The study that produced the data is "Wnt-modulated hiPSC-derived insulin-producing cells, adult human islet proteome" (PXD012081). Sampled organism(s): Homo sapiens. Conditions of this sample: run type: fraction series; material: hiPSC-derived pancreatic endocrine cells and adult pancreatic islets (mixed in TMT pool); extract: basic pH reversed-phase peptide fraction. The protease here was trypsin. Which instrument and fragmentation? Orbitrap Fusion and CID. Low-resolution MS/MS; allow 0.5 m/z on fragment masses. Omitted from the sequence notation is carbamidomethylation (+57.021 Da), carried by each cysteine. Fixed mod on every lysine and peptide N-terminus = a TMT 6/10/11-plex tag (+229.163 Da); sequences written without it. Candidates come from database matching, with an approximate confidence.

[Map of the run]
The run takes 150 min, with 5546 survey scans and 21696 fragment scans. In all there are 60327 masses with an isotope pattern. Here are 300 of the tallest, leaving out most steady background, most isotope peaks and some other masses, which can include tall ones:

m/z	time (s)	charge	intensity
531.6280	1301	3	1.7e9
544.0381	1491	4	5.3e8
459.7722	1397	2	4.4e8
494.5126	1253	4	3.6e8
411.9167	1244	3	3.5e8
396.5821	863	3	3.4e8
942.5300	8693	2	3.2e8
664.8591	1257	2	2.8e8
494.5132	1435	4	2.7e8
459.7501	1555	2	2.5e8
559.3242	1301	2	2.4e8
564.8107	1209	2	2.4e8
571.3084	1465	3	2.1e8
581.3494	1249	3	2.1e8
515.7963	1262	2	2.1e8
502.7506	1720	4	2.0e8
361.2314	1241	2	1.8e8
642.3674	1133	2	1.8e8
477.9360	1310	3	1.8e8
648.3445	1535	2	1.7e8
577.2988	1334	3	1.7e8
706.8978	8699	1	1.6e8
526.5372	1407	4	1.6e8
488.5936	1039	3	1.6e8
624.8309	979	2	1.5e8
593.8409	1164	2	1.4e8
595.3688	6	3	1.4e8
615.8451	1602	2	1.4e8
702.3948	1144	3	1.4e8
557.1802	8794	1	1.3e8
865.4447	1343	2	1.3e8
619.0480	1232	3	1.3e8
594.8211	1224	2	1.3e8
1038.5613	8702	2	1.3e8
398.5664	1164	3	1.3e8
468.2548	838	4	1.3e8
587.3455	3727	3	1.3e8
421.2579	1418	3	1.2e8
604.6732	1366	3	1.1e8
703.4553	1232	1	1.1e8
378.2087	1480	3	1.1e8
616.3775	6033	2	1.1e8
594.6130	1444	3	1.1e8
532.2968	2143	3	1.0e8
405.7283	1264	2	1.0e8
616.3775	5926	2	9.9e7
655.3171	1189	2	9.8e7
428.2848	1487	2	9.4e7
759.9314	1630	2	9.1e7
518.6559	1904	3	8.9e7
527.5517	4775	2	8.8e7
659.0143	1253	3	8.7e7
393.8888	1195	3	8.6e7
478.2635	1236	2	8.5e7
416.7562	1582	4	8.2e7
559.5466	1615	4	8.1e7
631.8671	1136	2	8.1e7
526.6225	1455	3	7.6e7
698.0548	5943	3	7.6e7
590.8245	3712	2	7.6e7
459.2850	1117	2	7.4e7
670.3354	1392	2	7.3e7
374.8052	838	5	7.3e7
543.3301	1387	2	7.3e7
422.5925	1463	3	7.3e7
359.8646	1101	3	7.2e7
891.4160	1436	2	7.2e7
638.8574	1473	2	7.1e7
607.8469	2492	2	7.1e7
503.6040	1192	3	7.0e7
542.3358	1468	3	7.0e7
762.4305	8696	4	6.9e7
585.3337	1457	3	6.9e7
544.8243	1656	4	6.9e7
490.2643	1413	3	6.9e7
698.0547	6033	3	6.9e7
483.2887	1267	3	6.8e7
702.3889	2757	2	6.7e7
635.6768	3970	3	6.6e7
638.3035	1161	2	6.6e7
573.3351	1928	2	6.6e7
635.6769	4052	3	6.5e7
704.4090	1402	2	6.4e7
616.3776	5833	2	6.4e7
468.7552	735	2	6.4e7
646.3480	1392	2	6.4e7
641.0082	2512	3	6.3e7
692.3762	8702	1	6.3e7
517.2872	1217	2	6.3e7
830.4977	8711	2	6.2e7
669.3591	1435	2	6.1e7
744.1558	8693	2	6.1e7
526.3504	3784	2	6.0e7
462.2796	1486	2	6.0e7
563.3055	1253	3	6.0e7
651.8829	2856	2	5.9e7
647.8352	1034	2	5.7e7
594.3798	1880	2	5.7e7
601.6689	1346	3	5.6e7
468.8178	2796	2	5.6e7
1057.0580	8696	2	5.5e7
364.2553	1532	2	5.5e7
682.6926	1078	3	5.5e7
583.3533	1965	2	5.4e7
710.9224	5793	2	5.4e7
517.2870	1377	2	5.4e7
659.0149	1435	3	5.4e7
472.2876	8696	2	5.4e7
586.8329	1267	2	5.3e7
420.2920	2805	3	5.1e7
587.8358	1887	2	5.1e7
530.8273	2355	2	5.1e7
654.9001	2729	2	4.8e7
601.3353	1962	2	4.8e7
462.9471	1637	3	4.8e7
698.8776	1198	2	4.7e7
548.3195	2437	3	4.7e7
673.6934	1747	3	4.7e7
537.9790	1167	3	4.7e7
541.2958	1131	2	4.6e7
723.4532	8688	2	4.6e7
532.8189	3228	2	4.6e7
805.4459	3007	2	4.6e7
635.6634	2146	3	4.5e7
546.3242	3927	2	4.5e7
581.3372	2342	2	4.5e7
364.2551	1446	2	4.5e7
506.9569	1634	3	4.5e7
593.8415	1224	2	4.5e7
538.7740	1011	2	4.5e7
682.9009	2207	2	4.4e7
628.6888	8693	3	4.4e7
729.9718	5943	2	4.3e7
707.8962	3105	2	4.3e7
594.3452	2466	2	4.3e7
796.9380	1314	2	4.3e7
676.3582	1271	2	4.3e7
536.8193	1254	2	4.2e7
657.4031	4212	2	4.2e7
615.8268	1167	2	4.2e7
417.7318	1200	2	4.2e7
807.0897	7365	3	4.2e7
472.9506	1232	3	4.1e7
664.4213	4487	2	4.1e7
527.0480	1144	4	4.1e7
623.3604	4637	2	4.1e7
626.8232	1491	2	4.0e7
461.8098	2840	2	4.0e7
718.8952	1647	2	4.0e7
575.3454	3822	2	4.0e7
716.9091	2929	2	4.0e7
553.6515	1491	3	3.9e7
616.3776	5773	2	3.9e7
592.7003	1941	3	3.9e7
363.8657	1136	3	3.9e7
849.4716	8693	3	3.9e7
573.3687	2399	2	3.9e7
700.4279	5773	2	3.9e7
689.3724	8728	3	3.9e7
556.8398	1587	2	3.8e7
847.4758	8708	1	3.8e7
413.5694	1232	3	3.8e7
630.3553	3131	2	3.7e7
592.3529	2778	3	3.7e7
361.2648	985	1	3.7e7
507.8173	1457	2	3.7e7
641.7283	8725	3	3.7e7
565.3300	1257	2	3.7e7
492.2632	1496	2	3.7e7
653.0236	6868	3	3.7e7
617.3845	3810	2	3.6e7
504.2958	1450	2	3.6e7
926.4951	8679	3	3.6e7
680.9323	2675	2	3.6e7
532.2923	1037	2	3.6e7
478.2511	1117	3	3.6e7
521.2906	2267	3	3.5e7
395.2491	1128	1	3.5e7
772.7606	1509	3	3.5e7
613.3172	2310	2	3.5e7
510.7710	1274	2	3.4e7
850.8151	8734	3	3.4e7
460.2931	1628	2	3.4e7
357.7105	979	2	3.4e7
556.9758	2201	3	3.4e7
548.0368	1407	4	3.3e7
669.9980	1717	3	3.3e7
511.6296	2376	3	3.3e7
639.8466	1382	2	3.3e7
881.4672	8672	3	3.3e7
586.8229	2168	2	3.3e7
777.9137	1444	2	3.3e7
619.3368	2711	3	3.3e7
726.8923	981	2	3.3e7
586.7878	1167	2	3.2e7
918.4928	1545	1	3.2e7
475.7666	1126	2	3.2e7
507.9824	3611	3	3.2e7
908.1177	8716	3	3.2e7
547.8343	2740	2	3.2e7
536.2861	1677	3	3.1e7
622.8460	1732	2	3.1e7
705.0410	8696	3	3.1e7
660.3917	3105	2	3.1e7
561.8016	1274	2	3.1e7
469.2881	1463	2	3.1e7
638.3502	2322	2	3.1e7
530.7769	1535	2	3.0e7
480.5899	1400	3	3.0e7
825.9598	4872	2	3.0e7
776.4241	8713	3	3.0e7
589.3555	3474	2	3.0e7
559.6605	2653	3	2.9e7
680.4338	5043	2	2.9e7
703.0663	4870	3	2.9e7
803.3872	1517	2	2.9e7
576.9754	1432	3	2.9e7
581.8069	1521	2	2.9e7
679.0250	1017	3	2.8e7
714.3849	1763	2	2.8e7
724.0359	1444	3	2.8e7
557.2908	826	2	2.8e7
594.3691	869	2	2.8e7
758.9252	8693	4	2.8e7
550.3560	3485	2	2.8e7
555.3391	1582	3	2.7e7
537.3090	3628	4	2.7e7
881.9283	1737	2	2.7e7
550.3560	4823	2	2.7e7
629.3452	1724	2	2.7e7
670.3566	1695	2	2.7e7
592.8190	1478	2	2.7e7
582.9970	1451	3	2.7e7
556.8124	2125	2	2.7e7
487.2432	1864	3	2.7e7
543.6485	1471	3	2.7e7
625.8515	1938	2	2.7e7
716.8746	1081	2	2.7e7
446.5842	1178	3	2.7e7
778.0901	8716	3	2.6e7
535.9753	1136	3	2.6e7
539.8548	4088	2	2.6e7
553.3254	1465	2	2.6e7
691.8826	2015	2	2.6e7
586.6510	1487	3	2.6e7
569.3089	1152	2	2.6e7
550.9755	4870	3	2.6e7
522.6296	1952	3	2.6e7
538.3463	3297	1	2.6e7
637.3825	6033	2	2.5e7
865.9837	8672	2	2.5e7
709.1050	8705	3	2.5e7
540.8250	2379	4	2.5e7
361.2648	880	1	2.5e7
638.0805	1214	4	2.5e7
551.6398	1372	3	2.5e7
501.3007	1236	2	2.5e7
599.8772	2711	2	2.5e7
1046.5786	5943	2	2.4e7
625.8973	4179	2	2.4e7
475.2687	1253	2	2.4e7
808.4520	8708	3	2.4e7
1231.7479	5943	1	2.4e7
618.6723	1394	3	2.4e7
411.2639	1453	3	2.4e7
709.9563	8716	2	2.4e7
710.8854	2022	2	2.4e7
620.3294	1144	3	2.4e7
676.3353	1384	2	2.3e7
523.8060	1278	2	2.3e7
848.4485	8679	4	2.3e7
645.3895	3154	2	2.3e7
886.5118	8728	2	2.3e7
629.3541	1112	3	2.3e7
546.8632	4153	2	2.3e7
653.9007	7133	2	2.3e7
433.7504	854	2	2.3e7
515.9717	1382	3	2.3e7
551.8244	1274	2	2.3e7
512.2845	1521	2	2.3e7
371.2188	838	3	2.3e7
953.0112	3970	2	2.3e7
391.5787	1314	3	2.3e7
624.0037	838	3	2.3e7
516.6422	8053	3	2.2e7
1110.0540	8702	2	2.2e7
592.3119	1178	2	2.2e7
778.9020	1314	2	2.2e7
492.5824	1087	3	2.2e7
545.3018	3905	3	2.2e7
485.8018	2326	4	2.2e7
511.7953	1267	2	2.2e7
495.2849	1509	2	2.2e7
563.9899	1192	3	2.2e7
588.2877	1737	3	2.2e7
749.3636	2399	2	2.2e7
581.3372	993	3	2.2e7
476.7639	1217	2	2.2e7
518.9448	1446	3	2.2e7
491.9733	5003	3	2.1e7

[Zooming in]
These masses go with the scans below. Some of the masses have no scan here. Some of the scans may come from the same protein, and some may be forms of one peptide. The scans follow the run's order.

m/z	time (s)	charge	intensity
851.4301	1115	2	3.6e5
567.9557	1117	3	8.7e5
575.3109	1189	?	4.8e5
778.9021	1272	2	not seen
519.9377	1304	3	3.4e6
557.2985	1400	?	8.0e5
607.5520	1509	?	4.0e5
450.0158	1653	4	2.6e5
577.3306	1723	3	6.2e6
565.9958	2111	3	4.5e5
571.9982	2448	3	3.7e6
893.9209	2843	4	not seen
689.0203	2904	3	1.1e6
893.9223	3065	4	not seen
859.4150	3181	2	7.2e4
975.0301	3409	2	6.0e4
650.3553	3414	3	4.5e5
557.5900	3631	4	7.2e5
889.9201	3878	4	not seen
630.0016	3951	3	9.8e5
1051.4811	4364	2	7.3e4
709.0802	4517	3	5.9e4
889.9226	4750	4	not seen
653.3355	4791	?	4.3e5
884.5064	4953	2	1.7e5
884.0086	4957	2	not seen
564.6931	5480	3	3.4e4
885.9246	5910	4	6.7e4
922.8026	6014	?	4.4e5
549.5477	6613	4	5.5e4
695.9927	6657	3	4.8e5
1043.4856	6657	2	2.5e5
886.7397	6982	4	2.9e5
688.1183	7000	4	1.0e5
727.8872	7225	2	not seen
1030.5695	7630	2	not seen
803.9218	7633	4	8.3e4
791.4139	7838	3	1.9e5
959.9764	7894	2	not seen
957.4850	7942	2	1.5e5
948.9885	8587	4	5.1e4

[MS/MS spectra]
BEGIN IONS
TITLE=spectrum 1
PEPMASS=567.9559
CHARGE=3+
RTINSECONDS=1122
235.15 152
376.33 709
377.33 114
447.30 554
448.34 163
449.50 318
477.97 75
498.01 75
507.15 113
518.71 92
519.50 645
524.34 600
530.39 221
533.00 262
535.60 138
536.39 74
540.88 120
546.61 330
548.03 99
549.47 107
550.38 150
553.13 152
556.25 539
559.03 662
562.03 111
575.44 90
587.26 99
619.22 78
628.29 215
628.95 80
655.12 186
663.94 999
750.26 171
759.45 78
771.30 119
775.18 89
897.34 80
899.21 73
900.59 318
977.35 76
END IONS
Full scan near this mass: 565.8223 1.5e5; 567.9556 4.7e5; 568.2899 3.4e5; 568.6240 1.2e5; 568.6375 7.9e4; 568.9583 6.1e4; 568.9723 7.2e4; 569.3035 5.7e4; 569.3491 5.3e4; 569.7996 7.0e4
Labelled peaks:
376.33 → y1
377.33 → y1 M+1
447.30 → y2
448.34 → y2 M+1
449.50 → b6++
498.01 → b7-H2O++
507.15 → b7++
530.39 → b3
549.47 → y7-H2O++
562.03 → prec-H2O+++
575.44 → y3
587.26 → b4
619.22 → b9-H2O++
628.29 → b9++
663.94 → b10++
750.26 → b5
897.34 → b6
Best hit: NSVGYM(ox)DDQAK
Confidence: 99%

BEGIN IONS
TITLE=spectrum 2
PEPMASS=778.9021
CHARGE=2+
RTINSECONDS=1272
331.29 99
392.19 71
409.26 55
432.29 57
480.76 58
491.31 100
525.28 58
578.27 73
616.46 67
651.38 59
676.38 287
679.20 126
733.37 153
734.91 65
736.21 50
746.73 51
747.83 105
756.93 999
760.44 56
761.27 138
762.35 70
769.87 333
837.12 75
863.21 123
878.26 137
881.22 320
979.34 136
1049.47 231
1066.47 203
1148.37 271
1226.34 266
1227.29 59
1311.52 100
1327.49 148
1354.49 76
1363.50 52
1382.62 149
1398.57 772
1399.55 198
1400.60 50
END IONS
Labelled peaks:
331.29 → b1
392.19 → y3-NH3
409.26 → y3
491.31 → b2 or y4-NH3
578.27 → b3
651.38 → a4
676.38 → y6
679.20 → b4
760.44 → y7-NH3
769.87 → prec-H2O++
863.21 → b6-H2O
878.26 → y8
881.22 → b6
979.34 → y9
1049.47 → b8
1066.47 → y10
1148.37 → b9
1226.34 → y11
1227.29 → y11 M+1
1311.52 → b10
1354.49 → a11
1382.62 → b11
Best hit: TCSTTTPAVYAR
Confidence: 99%

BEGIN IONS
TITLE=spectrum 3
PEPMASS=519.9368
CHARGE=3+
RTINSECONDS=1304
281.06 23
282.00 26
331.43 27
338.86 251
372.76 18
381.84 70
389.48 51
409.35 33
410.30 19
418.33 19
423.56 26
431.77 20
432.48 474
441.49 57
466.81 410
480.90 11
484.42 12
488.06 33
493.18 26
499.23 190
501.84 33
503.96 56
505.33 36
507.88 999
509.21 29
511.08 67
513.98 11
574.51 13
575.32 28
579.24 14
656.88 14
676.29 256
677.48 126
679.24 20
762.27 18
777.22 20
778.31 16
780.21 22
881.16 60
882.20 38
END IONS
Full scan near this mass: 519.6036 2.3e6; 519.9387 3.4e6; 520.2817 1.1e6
Labelled peaks:
338.86 → y6++
389.48 → y7++
409.35 → y3
432.48 → b6-H2O++
507.88 → y4
676.29 → y6
677.48 → y6 M+1
777.22 → y7
780.21 → b5
881.16 → b6
882.20 → b6 M+1
Best hit: TCSTTTPAVYAR at M+1
Confidence: 99%

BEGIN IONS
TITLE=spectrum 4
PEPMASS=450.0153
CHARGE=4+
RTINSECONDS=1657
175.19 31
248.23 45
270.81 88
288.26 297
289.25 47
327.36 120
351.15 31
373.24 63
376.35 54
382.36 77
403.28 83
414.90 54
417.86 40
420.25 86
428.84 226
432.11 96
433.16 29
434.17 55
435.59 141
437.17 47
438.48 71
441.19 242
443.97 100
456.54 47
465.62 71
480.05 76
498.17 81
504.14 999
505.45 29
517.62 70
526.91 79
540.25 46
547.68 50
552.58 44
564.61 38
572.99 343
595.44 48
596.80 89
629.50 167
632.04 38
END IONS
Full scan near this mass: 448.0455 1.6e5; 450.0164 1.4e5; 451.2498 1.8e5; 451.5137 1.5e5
Labelled peaks:
175.19 → y1
270.81 → y4++
288.26 → y2
327.36 → y5++
504.14 → b10+++
540.25 → y4
572.99 → b7++
629.50 → b8++
Best hit: SGNLDKALDHLR
Confidence: 90%

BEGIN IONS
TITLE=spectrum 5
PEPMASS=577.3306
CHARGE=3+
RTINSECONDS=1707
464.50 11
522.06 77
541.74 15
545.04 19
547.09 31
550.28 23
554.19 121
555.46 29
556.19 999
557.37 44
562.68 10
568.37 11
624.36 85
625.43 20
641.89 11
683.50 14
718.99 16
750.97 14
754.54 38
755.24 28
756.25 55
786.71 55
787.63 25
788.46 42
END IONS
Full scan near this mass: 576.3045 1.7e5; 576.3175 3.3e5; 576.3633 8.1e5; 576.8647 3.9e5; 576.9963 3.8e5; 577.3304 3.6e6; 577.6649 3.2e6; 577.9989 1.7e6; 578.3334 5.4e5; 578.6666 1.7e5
Labelled peaks:
554.19 → b6++
624.36 → y3
625.43 → y3 M+1
Best hit: AM(ox)GKEDFTK
Confidence: 90%

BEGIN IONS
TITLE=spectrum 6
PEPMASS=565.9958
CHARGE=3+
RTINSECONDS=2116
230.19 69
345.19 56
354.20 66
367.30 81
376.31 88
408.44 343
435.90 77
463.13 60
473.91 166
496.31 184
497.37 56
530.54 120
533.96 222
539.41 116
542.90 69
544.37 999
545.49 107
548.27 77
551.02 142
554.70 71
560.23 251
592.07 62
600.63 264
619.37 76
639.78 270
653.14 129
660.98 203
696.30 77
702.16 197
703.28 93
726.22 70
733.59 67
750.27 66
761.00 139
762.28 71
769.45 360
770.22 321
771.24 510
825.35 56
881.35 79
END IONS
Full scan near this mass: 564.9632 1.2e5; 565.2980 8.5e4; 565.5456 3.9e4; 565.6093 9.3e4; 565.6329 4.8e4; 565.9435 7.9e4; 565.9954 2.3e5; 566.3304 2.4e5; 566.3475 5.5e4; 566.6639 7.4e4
Labelled peaks:
376.31 → y1
408.44 → b3++
473.91 → b4++
530.54 → b5-H2O++
539.41 → b5++
560.23 → prec-H2O+++
619.37 → y3
660.98 → b7++
750.27 → y4
881.35 → y5
Best hit: KVEMMNEK
Confidence: 98%

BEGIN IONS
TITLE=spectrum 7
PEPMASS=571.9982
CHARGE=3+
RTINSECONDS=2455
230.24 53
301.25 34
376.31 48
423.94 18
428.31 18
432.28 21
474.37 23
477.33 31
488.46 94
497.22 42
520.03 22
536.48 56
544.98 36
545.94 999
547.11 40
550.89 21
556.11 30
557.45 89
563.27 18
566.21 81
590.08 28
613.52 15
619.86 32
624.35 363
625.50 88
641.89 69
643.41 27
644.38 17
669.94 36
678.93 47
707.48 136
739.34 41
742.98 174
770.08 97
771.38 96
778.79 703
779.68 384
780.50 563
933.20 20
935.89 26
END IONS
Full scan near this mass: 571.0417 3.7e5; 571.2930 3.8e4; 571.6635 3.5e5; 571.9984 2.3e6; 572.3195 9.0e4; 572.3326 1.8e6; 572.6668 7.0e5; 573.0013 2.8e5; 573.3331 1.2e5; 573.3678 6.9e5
Labelled peaks:
301.25 → b1
376.31 → y1
432.28 → b2
477.33 → y2
488.46 → b5++
545.94 → b6++
566.21 → prec-H2O+++
624.35 → y3
625.50 → y3 M+1
641.89 → y7++
669.94 → b8++
707.48 → y8++
739.34 → y4
Best hit: AMGKEDFTK
Confidence: 99%

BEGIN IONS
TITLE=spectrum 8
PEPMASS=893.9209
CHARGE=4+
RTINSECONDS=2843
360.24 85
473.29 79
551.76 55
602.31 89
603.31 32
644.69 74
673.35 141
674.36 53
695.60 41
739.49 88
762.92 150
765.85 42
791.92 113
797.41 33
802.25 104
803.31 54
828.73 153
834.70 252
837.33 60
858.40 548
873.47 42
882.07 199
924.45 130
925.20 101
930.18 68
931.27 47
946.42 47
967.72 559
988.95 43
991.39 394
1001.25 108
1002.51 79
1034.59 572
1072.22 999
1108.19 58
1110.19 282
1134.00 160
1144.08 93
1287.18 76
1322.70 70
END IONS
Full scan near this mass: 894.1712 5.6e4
Labelled peaks:
360.24 → y3
473.29 → y4
602.31 → y5
603.31 → y5 M+1
673.35 → y6
674.36 → y6 M+1
762.92 → b16+++
765.85 → b9++
791.92 → b17+++
802.25 → y7
803.31 → y7 M+1
834.70 → b18+++
858.40 → b19+++
882.07 → y17-H2O++ or b20+++
924.45 → b21+++
967.72 → b22+++
991.39 → b23+++
1001.25 → y9
1034.59 → b14++
1072.22 → y10
1108.19 → b15++
1110.19 → b26+++
Best hit: RKQDDADQDMMM(ox)AGM(ox)ASQAAQEAEINAR
Confidence: 25%
Alternative assignments: RKQDDADQDMM(ox)MAGM(ox)ASQAAQEAEINAR (prob. 20%); RKQDDADQDM(ox)MMAGM(ox)ASQAAQEAEINAR (prob. 20%); RKQDDADQDMM(ox)M(ox)AGMASQAAQEAEINAR (prob. 10%); something else (prob. 25%)
Positional isomers that this scan does not fully resolve.

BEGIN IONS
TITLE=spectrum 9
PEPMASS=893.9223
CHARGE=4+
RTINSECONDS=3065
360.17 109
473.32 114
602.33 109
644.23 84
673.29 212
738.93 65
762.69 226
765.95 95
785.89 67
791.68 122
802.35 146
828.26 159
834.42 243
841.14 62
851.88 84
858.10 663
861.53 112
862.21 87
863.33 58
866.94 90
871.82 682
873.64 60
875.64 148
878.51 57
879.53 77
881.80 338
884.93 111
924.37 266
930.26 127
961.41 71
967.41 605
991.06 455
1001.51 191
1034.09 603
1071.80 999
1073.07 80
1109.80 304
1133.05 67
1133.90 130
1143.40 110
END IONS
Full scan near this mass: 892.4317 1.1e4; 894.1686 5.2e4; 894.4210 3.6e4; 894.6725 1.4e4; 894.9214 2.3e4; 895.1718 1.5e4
Labelled peaks:
360.17 → y3
473.32 → y4
602.33 → y5
644.23 → y12++ or b7++
673.29 → y6
762.69 → b16+++
765.95 → b9++
791.68 → b17+++
802.35 → y7
834.42 → b18+++
858.10 → b19+++
881.80 → b20+++ or y17-H2O++
924.37 → b21+++
967.41 → b22+++
991.06 → b23+++
1001.51 → y9
1071.80 → b25+++
1109.80 → b26+++
1143.40 → y21++ or b16++
Best hit: RKQDDADQDMMM(ox)AGM(ox)ASQAAQEAEINAR
Confidence: 20%
Alternative assignments: RKQDDADQDMM(ox)MAGM(ox)ASQAAQEAEINAR (prob. 20%); RKQDDADQDMM(ox)M(ox)AGMASQAAQEAEINAR (prob. 15%); RKQDDADQDM(ox)MMAGM(ox)ASQAAQEAEINAR (prob. 15%); something else (prob. 30%)
Positional isomers that this scan does not fully resolve.

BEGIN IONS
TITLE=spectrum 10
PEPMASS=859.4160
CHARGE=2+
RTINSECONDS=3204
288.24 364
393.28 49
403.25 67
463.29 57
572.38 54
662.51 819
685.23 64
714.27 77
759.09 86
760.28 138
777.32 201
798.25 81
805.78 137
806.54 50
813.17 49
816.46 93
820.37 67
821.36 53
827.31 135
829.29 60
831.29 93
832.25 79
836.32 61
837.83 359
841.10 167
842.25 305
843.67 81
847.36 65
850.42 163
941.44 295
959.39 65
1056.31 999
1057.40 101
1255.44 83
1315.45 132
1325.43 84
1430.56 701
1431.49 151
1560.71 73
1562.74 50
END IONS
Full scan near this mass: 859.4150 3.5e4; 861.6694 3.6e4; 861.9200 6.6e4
Labelled peaks:
288.24 → y2
393.28 → b1
403.25 → y3
662.51 → y6
714.27 → b4
760.28 → y7-NH3
777.32 → y7
842.25 → b5
850.42 → prec-H2O++
941.44 → b6
1056.31 → b7
1057.40 → b7 M+1
1315.45 → b10
1325.43 → y12
1430.56 → b11
1431.49 → b11 M+1
Best hit: YSSFQVN(deam)GSDDIR
Confidence: 99%

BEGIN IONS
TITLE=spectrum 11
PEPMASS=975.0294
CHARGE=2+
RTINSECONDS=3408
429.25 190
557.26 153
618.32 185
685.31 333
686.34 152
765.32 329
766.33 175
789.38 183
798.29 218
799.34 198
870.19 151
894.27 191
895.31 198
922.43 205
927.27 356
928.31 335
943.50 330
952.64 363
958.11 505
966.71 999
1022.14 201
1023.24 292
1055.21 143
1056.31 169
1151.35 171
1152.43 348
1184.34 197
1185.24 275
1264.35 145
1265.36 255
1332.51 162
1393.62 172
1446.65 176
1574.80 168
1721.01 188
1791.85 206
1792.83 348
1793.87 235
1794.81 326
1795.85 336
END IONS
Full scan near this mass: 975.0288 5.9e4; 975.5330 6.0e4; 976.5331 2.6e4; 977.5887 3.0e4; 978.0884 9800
Labelled peaks:
429.25 → b2
557.26 → b3
618.32 → y3
685.31 → b4
686.34 → b4 M+1
765.32 → y4
766.33 → y4 M+1
798.29 → b5
894.27 → y5
927.27 → b6
966.71 → prec-NH3++
1022.14 → y6
1055.21 → b7
1151.35 → y7
1184.34 → b8
1264.35 → y8
Best hit: AQQQLEQEFNQK
Confidence: 99%

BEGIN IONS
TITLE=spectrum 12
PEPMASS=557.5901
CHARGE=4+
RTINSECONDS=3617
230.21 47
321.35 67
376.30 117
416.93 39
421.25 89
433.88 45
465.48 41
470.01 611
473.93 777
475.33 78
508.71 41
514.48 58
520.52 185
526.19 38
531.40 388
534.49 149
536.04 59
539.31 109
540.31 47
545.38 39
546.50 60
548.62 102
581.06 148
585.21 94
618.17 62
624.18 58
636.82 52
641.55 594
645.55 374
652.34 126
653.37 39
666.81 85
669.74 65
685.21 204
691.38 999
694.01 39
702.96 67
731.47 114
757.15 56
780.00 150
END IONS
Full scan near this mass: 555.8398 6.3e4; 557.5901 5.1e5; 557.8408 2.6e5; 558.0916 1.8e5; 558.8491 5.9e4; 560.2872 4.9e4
Labelled peaks:
376.30 → y1
416.93 → y3++
470.01 → b7++
473.93 → y4++
475.33 → y2
520.52 → y10+++
531.40 → y5++
534.49 → b8++
539.31 → b3-NH3
540.31 → b3-NH3 M+1
581.06 → y6++
585.21 → b12+++
641.55 → b10++
645.55 → y7++
652.34 → b4-NH3
653.37 → b4-NH3 M+1
702.96 → y8++
731.47 → y9++
780.00 → y10++
Best hit: RLGLPGDEVDNKVK
Confidence: 99%

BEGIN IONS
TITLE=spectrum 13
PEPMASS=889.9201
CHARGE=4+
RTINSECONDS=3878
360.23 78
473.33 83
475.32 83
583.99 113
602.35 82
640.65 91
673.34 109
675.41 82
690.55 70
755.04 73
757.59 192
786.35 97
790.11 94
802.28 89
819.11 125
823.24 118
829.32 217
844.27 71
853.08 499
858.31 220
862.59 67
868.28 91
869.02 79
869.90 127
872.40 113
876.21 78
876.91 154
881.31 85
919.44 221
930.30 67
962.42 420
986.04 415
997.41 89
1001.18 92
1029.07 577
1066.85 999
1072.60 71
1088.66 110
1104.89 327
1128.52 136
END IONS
Labelled peaks:
360.23 → y3
473.33 → y4
602.35 → y5
673.34 → y6
802.28 → y7
829.32 → b18+++
853.08 → b19+++
919.44 → b21+++
930.30 → y8
962.42 → b12++ or b22+++
986.04 → b23+++
1029.07 → b24+++
1066.85 → b25+++
1072.60 → y10
1104.89 → b26+++
1128.52 → b27+++
Best hit: RKQDDADQDMMMAGM(ox)ASQAAQEAEINAR
Confidence: 70%
Alternative assignments: RKQDDADQDMMM(ox)AGMASQAAQEAEINAR (prob. 5%); RKQDDADQDMM(ox)MAGMASQAAQEAEINAR (prob. 5%); RKQDDADQDM(ox)MMAGMASQAAQEAEINAR (prob. 5%)
Positional isomers that this scan does not fully resolve.

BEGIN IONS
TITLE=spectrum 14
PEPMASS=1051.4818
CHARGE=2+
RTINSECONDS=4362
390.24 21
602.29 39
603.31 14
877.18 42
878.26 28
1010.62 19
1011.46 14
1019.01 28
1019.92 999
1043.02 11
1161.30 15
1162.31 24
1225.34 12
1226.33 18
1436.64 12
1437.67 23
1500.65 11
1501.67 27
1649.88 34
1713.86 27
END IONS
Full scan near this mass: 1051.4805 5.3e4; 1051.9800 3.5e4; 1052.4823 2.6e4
Labelled peaks:
390.24 → b1
602.29 → b3
603.31 → b3 M+1
877.18 → b5
878.26 → b5 M+1
1501.67 → a11
Best hit: CPDCDM(ox)AFVTSGELVR
Confidence: 60%
Alternative assignments: something else (prob. 40%)

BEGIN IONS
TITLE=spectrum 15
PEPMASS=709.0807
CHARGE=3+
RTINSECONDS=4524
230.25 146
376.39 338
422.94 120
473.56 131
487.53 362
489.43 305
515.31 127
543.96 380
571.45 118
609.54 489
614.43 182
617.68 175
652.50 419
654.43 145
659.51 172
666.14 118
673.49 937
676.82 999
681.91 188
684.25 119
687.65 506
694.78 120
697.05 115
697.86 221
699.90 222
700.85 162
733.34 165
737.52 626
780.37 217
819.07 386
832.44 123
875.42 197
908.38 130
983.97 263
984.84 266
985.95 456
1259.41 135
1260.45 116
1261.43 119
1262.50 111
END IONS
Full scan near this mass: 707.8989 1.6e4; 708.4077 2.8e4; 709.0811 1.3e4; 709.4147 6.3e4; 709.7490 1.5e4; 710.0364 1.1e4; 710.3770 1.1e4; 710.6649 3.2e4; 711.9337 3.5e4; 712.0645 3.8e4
Labelled peaks:
376.39 → y1
422.94 → b3++
487.53 → b4++
489.43 → y2
543.96 → b5++
609.54 → b6++
652.50 → y3
673.49 → b7++
687.65 → a2
697.05 → y9-H2O++
737.52 → b8++
780.37 → y4
819.07 → b9++
875.42 → b10++
908.38 → y5
Best hit: KQEELMQQYLK
Confidence: 99%

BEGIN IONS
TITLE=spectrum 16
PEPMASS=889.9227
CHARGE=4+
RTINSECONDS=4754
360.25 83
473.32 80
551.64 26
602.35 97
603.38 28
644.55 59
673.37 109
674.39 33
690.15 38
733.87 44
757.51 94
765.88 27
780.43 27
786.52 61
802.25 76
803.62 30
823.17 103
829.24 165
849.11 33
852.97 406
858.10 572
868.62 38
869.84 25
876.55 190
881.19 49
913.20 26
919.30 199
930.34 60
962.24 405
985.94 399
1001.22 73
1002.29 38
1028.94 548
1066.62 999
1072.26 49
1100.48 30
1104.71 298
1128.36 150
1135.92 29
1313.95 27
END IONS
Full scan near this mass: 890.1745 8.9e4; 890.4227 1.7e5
Labelled peaks:
360.25 → y3
473.32 → y4
602.35 → y5
603.38 → y5 M+1
673.37 → y6
674.39 → y6 M+1
757.51 → b16+++
765.88 → b9++
802.25 → y7
829.24 → b18+++
852.97 → b19+++
876.55 → b20+++
919.30 → b21+++
930.34 → y8
962.24 → b22+++ or b12++
985.94 → b23+++
1028.94 → b24+++
1066.62 → b25+++
1104.71 → b26+++
1128.36 → b27+++
1313.95 → b20++
Best hit: RKQDDADQDMMMAGM(ox)ASQAAQEAEINAR
Confidence: 55%
Alternative assignments: RKQDDADQDMMM(ox)AGMASQAAQEAEINAR (prob. 15%); RKQDDADQDMM(ox)MAGMASQAAQEAEINAR (prob. 15%); RKQDDADQDM(ox)MMAGMASQAAQEAEINAR (prob. 15%)
Positional isomers that this scan does not fully resolve.

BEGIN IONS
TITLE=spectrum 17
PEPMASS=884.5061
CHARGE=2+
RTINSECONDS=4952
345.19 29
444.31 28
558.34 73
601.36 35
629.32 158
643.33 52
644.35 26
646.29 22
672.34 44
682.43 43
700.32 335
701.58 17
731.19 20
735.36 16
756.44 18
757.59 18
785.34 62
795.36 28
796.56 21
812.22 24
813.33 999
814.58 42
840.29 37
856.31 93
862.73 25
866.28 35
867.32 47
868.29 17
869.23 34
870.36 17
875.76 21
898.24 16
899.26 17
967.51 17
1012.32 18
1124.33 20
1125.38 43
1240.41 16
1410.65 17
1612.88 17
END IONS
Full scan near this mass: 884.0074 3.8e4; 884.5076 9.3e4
Labelled peaks:
643.33 → b4
644.35 → b4 M+1
735.36 → y5
756.44 → b5
Best hit: QGIDILYSGSQK at M+1
Confidence: 45%
Alternative assignments: something else (prob. 55%)

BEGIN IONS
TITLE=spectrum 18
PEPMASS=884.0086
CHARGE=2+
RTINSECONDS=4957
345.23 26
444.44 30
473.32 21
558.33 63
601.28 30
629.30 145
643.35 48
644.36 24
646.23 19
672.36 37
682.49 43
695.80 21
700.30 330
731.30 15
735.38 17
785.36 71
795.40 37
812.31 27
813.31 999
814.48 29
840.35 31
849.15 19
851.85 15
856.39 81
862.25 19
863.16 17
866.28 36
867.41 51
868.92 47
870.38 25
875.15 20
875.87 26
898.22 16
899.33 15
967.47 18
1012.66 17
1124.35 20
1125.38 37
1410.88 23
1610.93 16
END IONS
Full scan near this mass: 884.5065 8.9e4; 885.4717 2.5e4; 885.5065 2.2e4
Labelled peaks:
643.35 → b4
644.36 → b4 M+1
735.38 → y5
Best hit: QGIDILYSGSQK
Confidence: 70%
Alternative assignments: TTLPSQGPLQRPSR (prob. 5%); something else (prob. 25%)
More than one peptide fits the precursor and some of the fragments.

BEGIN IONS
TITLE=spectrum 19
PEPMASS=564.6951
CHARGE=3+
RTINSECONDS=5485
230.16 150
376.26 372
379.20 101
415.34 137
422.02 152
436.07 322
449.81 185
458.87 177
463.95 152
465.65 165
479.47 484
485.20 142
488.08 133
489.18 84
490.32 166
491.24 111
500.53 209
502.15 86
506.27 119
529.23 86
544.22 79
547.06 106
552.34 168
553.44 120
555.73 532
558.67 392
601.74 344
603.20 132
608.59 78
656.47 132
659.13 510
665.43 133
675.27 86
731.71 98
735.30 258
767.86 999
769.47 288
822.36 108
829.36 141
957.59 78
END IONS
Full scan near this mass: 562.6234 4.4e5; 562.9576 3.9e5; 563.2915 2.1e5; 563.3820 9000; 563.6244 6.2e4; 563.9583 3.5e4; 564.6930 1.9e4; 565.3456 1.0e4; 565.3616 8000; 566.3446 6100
Labelled peaks:
376.26 → y1
379.20 → b3++
436.07 → b4++
479.47 → b5++
558.67 → prec-H2O+++
601.74 → b7++
659.13 → b8++
675.27 → y8++
735.30 → y4
822.36 → y5
957.59 → b5
Best hit: IKGLSPFDK
Confidence: 99%

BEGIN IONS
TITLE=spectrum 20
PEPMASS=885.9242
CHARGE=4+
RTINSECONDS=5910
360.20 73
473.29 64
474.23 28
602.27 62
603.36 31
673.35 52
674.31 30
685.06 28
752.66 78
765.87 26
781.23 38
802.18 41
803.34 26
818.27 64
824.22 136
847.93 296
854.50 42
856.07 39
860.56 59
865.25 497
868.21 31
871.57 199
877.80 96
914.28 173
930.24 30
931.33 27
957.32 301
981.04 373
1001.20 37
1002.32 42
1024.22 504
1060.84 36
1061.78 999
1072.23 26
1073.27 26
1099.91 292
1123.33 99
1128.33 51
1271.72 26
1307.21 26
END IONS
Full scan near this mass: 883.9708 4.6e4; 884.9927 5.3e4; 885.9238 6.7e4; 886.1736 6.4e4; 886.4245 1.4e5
Labelled peaks:
360.20 → y3
473.29 → y4
602.27 → y5
603.36 → y5 M+1
673.35 → y6
674.31 → y6 M+1
854.50 → b3-NH3
871.57 → b3
1123.33 → b27+++
Best hit: RKQDDADQDMMMAGMASQAAQEAEINAR
Confidence: 90%

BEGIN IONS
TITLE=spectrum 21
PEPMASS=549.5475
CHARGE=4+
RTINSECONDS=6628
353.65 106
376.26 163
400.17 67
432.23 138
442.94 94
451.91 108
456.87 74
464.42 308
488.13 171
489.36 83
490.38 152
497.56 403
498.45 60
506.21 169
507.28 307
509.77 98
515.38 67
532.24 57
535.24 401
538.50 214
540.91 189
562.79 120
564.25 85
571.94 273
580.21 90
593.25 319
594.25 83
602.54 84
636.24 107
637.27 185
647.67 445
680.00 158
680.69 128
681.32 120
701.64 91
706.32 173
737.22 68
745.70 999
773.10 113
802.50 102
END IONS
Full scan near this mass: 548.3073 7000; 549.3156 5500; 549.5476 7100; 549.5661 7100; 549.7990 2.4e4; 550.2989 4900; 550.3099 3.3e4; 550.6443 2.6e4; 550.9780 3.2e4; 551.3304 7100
Labelled peaks:
451.91 → y8++
456.87 → y12+++
464.42 → b10+++
497.56 → b11+++
506.21 → y4
535.24 → y14+++ or b12+++
593.25 → y5
594.25 → y5 M+1
647.67 → b9++
706.32 → y6
745.70 → b11++
Best hit: LLHSFHSELPVLSDSER
Confidence: 98%

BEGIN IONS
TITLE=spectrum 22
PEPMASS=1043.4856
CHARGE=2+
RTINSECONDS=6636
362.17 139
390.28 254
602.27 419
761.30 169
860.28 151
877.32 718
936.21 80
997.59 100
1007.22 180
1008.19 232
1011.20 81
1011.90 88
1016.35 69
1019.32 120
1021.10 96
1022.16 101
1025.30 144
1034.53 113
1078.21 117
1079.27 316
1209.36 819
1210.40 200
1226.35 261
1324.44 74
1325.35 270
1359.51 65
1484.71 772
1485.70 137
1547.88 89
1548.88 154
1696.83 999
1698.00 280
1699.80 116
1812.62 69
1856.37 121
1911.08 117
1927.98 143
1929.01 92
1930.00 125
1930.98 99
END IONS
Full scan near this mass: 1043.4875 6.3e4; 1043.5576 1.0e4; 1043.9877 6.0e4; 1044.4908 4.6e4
Labelled peaks:
362.17 → a1
390.28 → b1
602.27 → b3
761.30 → y7
860.28 → y8
877.32 → b5
1007.22 → y9
1008.19 → b6
1034.53 → prec-H2O++
1078.21 → y10
1079.27 → b7
1209.36 → y11
1210.40 → y11 M+1
1226.35 → b8
1324.44 → y12
1325.35 → b9
1484.71 → y13
1485.70 → y13 M+1
1696.83 → y15
1698.00 → y15 M+1
1699.80 → b13
1812.62 → b14
Best hit: CPDCDMAFVTSGELVR
Confidence: 99%

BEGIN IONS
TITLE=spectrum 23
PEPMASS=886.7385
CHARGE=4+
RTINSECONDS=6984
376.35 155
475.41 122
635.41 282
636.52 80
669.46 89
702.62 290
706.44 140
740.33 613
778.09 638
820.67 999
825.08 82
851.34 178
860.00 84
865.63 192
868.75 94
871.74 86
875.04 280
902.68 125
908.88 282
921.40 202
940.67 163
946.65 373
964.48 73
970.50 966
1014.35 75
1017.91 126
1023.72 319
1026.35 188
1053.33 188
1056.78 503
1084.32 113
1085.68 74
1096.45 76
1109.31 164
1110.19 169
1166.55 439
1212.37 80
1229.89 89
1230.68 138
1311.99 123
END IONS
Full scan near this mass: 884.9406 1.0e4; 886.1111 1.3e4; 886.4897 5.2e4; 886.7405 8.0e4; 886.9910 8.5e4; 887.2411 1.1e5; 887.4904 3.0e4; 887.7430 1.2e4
Labelled peaks:
376.35 → y1
475.41 → y2
635.41 → y3
636.52 → y3 M+1
706.44 → y4
778.09 → b14+++
820.67 → y5
825.08 → b8++
865.63 → y18+++
921.40 → y6
946.65 → b10++
970.50 → b19+++
1110.19 → b13++ or y17-H2O++
1166.55 → b14++
1230.68 → b15++
Best hit: KTDFKPEDENN(deam)VLIQYTNACVK
Confidence: 35%
Alternative assignments: KTDFKPEDEN(deam)NVLIQYTNACVK (prob. 35%); KTDFKPEDENNVLIQYTNACVK at M+1 (prob. 25%)

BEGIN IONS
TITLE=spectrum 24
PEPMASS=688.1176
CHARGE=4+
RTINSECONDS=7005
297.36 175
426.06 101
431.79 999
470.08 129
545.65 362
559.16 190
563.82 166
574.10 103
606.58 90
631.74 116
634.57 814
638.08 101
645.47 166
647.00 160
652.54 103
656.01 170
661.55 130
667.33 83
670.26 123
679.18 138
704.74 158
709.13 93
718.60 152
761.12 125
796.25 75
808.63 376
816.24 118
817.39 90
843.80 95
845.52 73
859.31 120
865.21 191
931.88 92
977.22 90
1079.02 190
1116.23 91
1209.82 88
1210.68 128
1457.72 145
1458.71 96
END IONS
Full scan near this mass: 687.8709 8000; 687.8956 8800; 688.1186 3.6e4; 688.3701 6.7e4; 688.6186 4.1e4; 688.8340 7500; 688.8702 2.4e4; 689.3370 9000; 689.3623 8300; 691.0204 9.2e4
Labelled peaks:
297.36 → y4++
470.08 → y9+++
545.65 → y11+++
559.16 → b3
645.47 → y14+++
647.00 → y8++
670.26 → b4-NH3
704.74 → y9++
761.12 → y10++
796.25 → y18-H2O+++
808.63 → y11-H2O++
816.24 → b5
859.31 → b18+++ or a6
931.88 → y13++
1079.02 → b15++
1116.23 → b8
1209.82 → b17++
1457.72 → b11
1458.71 → b11 M+1
Best hit: DTLQEANDILN(deam)NLKDFDRR
Confidence: 80%
Alternative assignments: DTLQEANDILNN(deam)LKDFDRR (prob. 5%)
Positional isomers that this scan does not fully resolve.

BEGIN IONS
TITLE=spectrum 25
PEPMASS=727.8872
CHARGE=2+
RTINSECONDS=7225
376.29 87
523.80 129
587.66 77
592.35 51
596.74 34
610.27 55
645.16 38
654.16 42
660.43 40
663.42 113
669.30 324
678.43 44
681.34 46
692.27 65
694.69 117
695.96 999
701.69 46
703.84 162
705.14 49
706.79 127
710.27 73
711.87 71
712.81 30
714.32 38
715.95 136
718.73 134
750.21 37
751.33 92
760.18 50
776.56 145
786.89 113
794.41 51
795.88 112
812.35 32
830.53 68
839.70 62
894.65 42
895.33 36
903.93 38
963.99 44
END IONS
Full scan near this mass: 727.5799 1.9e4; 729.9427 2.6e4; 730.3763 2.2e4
Labelled peaks:
660.43 → y5
714.32 → y6-NH3
718.73 → prec-H2O++
894.65 → b6
Best hit: M(ox)LFSAVEWAR
Confidence: 60%
Alternative assignments: something else (prob. 40%)

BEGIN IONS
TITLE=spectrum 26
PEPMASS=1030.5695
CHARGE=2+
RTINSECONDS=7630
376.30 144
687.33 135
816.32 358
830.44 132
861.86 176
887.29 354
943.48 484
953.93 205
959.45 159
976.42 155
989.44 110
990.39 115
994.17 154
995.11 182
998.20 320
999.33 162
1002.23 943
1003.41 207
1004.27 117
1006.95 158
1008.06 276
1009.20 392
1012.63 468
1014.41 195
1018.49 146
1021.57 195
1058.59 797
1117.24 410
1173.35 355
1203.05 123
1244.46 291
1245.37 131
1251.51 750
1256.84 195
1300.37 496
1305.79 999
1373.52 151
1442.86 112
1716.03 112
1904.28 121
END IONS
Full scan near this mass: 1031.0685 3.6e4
Labelled peaks:
376.30 → y1
687.33 → b4 or y10++
816.32 → b5
830.44 → y5
887.29 → b6
943.48 → y6
1002.23 → b7
1003.41 → b7 M+1
1021.57 → prec-H2O++
1058.59 → y7
1117.24 → b8
1173.35 → y8
1244.46 → y9
1245.37 → y9 M+1
1373.52 → y10
1716.03 → y13
Best hit: DTLQEAN(deam)DILNNLK
Confidence: 99%

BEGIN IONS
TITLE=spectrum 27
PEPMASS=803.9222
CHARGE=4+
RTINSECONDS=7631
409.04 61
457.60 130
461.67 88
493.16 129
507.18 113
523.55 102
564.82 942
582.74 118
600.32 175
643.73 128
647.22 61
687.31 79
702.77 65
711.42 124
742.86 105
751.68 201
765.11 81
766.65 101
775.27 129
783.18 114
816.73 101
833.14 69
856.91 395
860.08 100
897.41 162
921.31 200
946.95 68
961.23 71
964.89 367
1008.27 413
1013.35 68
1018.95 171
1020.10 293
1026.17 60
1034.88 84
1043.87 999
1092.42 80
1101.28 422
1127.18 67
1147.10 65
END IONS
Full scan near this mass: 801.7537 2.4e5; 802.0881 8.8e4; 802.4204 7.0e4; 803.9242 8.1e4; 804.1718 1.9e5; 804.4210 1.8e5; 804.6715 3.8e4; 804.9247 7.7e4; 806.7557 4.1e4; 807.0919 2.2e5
Labelled peaks:
409.04 → b6++
457.60 → b7++
461.67 → y5++
507.18 → b8++
523.55 → y2
582.74 → y7++
600.32 → b10++
643.73 → b11++ or y13+++
647.22 → y8++
687.31 → b12++
702.77 → b4
751.68 → b13++
775.27 → y10++
816.73 → b6
833.14 → b14++
856.91 → y11++
860.08 → b21+++
897.41 → b15++
921.31 → y12++
946.95 → b23+++
961.23 → b16++
964.89 → y13++
1008.27 → y14++
1034.88 → y15-H2O++
1043.87 → y15++
1092.42 → y16-H2O++
1101.28 → y16++
Best hit: RQTSGGPVDASSEYQQELERELFK
Confidence: 99%

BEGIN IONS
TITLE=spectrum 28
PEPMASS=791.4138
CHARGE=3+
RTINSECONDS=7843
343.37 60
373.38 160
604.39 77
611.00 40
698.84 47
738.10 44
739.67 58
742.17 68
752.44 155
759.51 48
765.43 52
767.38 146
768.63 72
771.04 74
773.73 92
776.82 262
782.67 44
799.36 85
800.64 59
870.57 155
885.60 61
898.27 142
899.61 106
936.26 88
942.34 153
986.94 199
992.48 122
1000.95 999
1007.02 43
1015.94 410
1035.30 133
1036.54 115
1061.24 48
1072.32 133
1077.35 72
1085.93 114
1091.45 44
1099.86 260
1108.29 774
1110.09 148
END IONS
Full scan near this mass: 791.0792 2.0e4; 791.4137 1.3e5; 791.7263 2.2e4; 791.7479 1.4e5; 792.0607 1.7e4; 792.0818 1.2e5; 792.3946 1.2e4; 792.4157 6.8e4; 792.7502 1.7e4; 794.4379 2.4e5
Labelled peaks:
343.37 → b1
373.38 → y3
604.39 → b3
738.10 → y13++
767.38 → b4
799.36 → y7
870.57 → b13-H2O++ or a5
898.27 → b5
936.26 → b14++
942.34 → y16++
1000.95 → b15++
1015.94 → y17++
1099.86 → b17++
Best hit: LFNYMYSTAPRPSLEPTR
Confidence: 99%

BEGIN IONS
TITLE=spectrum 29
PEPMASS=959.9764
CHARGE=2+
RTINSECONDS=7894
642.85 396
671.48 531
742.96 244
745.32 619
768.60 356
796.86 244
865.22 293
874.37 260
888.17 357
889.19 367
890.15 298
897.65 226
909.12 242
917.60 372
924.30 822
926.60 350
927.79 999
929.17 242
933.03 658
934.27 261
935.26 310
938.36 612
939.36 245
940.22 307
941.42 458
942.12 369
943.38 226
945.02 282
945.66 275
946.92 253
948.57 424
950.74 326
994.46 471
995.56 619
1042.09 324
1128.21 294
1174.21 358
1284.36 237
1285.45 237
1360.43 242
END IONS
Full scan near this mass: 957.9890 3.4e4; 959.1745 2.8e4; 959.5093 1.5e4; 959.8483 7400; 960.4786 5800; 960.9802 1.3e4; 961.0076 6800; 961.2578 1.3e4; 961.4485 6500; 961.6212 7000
Labelled peaks:
745.32 → b5 or y10++
940.22 → y5
950.74 → prec-H2O++
1174.21 → y7
1360.43 → y9
Best hit: SIEADSFWCMSK
Confidence: 90%

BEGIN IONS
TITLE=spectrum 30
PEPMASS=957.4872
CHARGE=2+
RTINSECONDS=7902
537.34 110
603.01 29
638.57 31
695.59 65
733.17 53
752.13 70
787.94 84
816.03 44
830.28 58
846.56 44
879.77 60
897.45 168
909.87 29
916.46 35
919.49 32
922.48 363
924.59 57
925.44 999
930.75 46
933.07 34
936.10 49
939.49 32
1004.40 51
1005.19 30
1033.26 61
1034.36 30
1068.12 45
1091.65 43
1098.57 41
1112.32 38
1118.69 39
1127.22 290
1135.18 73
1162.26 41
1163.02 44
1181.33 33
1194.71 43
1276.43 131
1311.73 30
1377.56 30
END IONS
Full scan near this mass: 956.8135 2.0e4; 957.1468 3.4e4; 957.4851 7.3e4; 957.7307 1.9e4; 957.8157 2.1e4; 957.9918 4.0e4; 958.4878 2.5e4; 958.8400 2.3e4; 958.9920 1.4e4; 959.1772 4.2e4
Labelled peaks: nothing assigned
Best hit: unidentified

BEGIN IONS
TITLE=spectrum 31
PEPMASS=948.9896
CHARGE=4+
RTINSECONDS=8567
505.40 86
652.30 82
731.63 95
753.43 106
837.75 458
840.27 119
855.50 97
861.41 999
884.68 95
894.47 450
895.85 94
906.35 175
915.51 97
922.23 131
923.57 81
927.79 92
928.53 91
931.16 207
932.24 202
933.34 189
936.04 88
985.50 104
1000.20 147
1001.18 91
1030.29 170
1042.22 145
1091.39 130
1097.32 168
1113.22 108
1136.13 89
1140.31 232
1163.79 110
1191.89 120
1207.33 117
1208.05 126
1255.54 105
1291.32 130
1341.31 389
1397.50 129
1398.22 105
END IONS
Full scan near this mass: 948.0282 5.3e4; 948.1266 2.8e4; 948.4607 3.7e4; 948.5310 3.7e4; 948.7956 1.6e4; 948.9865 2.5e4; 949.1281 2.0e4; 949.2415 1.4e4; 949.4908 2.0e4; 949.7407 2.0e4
Labelled peaks:
505.40 → y2
652.30 → y3
753.43 → y4
837.75 → b20+++
840.27 → y5
861.41 → b21+++
894.47 → b22+++
906.35 → b6
1000.20 → y6
1001.18 → y6 M+1
1113.22 → y7
1191.89 → b19++
1255.54 → b20++
1291.32 → b21++
1397.50 → b23++
Best hit: LGLHQQGSEPSYLDRTEQLQAVLCSTM(ox)EK
Confidence: 90%

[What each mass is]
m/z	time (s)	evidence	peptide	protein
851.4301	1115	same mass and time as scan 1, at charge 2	NSVGYM(ox)DDQAK	COL5A2
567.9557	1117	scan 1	NSVGYM(ox)DDQAK	COL5A2
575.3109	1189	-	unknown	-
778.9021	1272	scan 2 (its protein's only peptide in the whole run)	TCSTTTPAVYAR	CTRB2 (rests on one peptide)
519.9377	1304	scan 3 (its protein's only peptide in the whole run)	TCSTTTPAVYAR at M+1	CTRB2 (rests on one peptide)
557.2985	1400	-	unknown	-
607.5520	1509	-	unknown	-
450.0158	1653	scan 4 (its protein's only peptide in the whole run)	SGNLDKALDHLR	ANK1 (rests on one peptide)
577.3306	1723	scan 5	AM(ox)GKEDFTK	DPYSL5
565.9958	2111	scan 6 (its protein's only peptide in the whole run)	KVEMMNEK	ZNF622 (rests on one peptide)
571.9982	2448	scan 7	AMGKEDFTK	DPYSL5
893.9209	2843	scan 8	RKQDDADQDMMM(ox)AGM(ox)ASQAAQEAEINAR (only a guess)	LAMC1, if the peptide is right
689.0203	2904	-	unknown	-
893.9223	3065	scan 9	RKQDDADQDMMM(ox)AGM(ox)ASQAAQEAEINAR (only a guess)	LAMC1, if the peptide is right
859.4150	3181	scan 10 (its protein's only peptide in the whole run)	YSSFQVN(deam)GSDDIR	PAN2 (rests on one peptide)
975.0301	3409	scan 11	AQQQLEQEFNQK	RABEP1
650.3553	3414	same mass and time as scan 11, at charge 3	AQQQLEQEFNQK	RABEP1
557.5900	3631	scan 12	RLGLPGDEVDNKVK	PRKDC
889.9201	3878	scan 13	RKQDDADQDMMMAGM(ox)ASQAAQEAEINAR (site uncertain)	LAMC1
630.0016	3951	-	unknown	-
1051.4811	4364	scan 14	CPDCDM(ox)AFVTSGELVR (uncertain)	CTCF, if the peptide is right
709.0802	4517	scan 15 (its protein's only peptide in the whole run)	KQEELMQQYLK	CIR1 (rests on one peptide)
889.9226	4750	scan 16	RKQDDADQDMMMAGM(ox)ASQAAQEAEINAR (site uncertain)	LAMC1
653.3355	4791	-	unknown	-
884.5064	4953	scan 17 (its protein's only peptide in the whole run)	QGIDILYSGSQK at M+1 (only a guess)	AGXT, if the peptide is right (rests on one peptide)
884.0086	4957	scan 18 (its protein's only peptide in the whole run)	QGIDILYSGSQK (uncertain)	AGXT, if the peptide is right (rests on one peptide)
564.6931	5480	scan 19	IKGLSPFDK	CCDC93
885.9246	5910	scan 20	RKQDDADQDMMMAGMASQAAQEAEINAR	LAMC1
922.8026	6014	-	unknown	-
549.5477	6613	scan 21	LLHSFHSELPVLSDSER	NUP88
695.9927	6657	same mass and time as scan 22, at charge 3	CPDCDMAFVTSGELVR	CTCF
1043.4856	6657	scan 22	CPDCDMAFVTSGELVR	CTCF
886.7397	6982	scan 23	KTDFKPEDENN(deam)VLIQYTNACVK (modification uncertain)	EXOC5
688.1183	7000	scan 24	DTLQEANDILN(deam)NLKDFDRR (site uncertain)	LAMC1
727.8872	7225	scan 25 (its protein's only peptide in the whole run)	M(ox)LFSAVEWAR (uncertain)	NR2F2, if the peptide is right (rests on one peptide)
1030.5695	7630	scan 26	DTLQEAN(deam)DILNNLK	LAMC1
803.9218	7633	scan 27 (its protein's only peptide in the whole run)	RQTSGGPVDASSEYQQELERELFK	ATP5PF (rests on one peptide)
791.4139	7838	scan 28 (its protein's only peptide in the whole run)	LFNYMYSTAPRPSLEPTR	PDK3 (rests on one peptide)
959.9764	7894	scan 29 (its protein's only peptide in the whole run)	SIEADSFWCMSK	TBC1D22B (rests on one peptide)
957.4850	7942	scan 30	unknown	-
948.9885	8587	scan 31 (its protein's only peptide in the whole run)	LGLHQQGSEPSYLDRTEQLQAVLCSTM(ox)EK	WDR18 (rests on one peptide)

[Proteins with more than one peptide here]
- Scans 13, 16, 20, 24 and 26: 3 peptides of Laminin subunit gamma-1 (LAMC1, P11047). These scans cover residues 1358-1376 and 1477-1504 of its 1609 residues. Scans 8 and 9 may belong here too.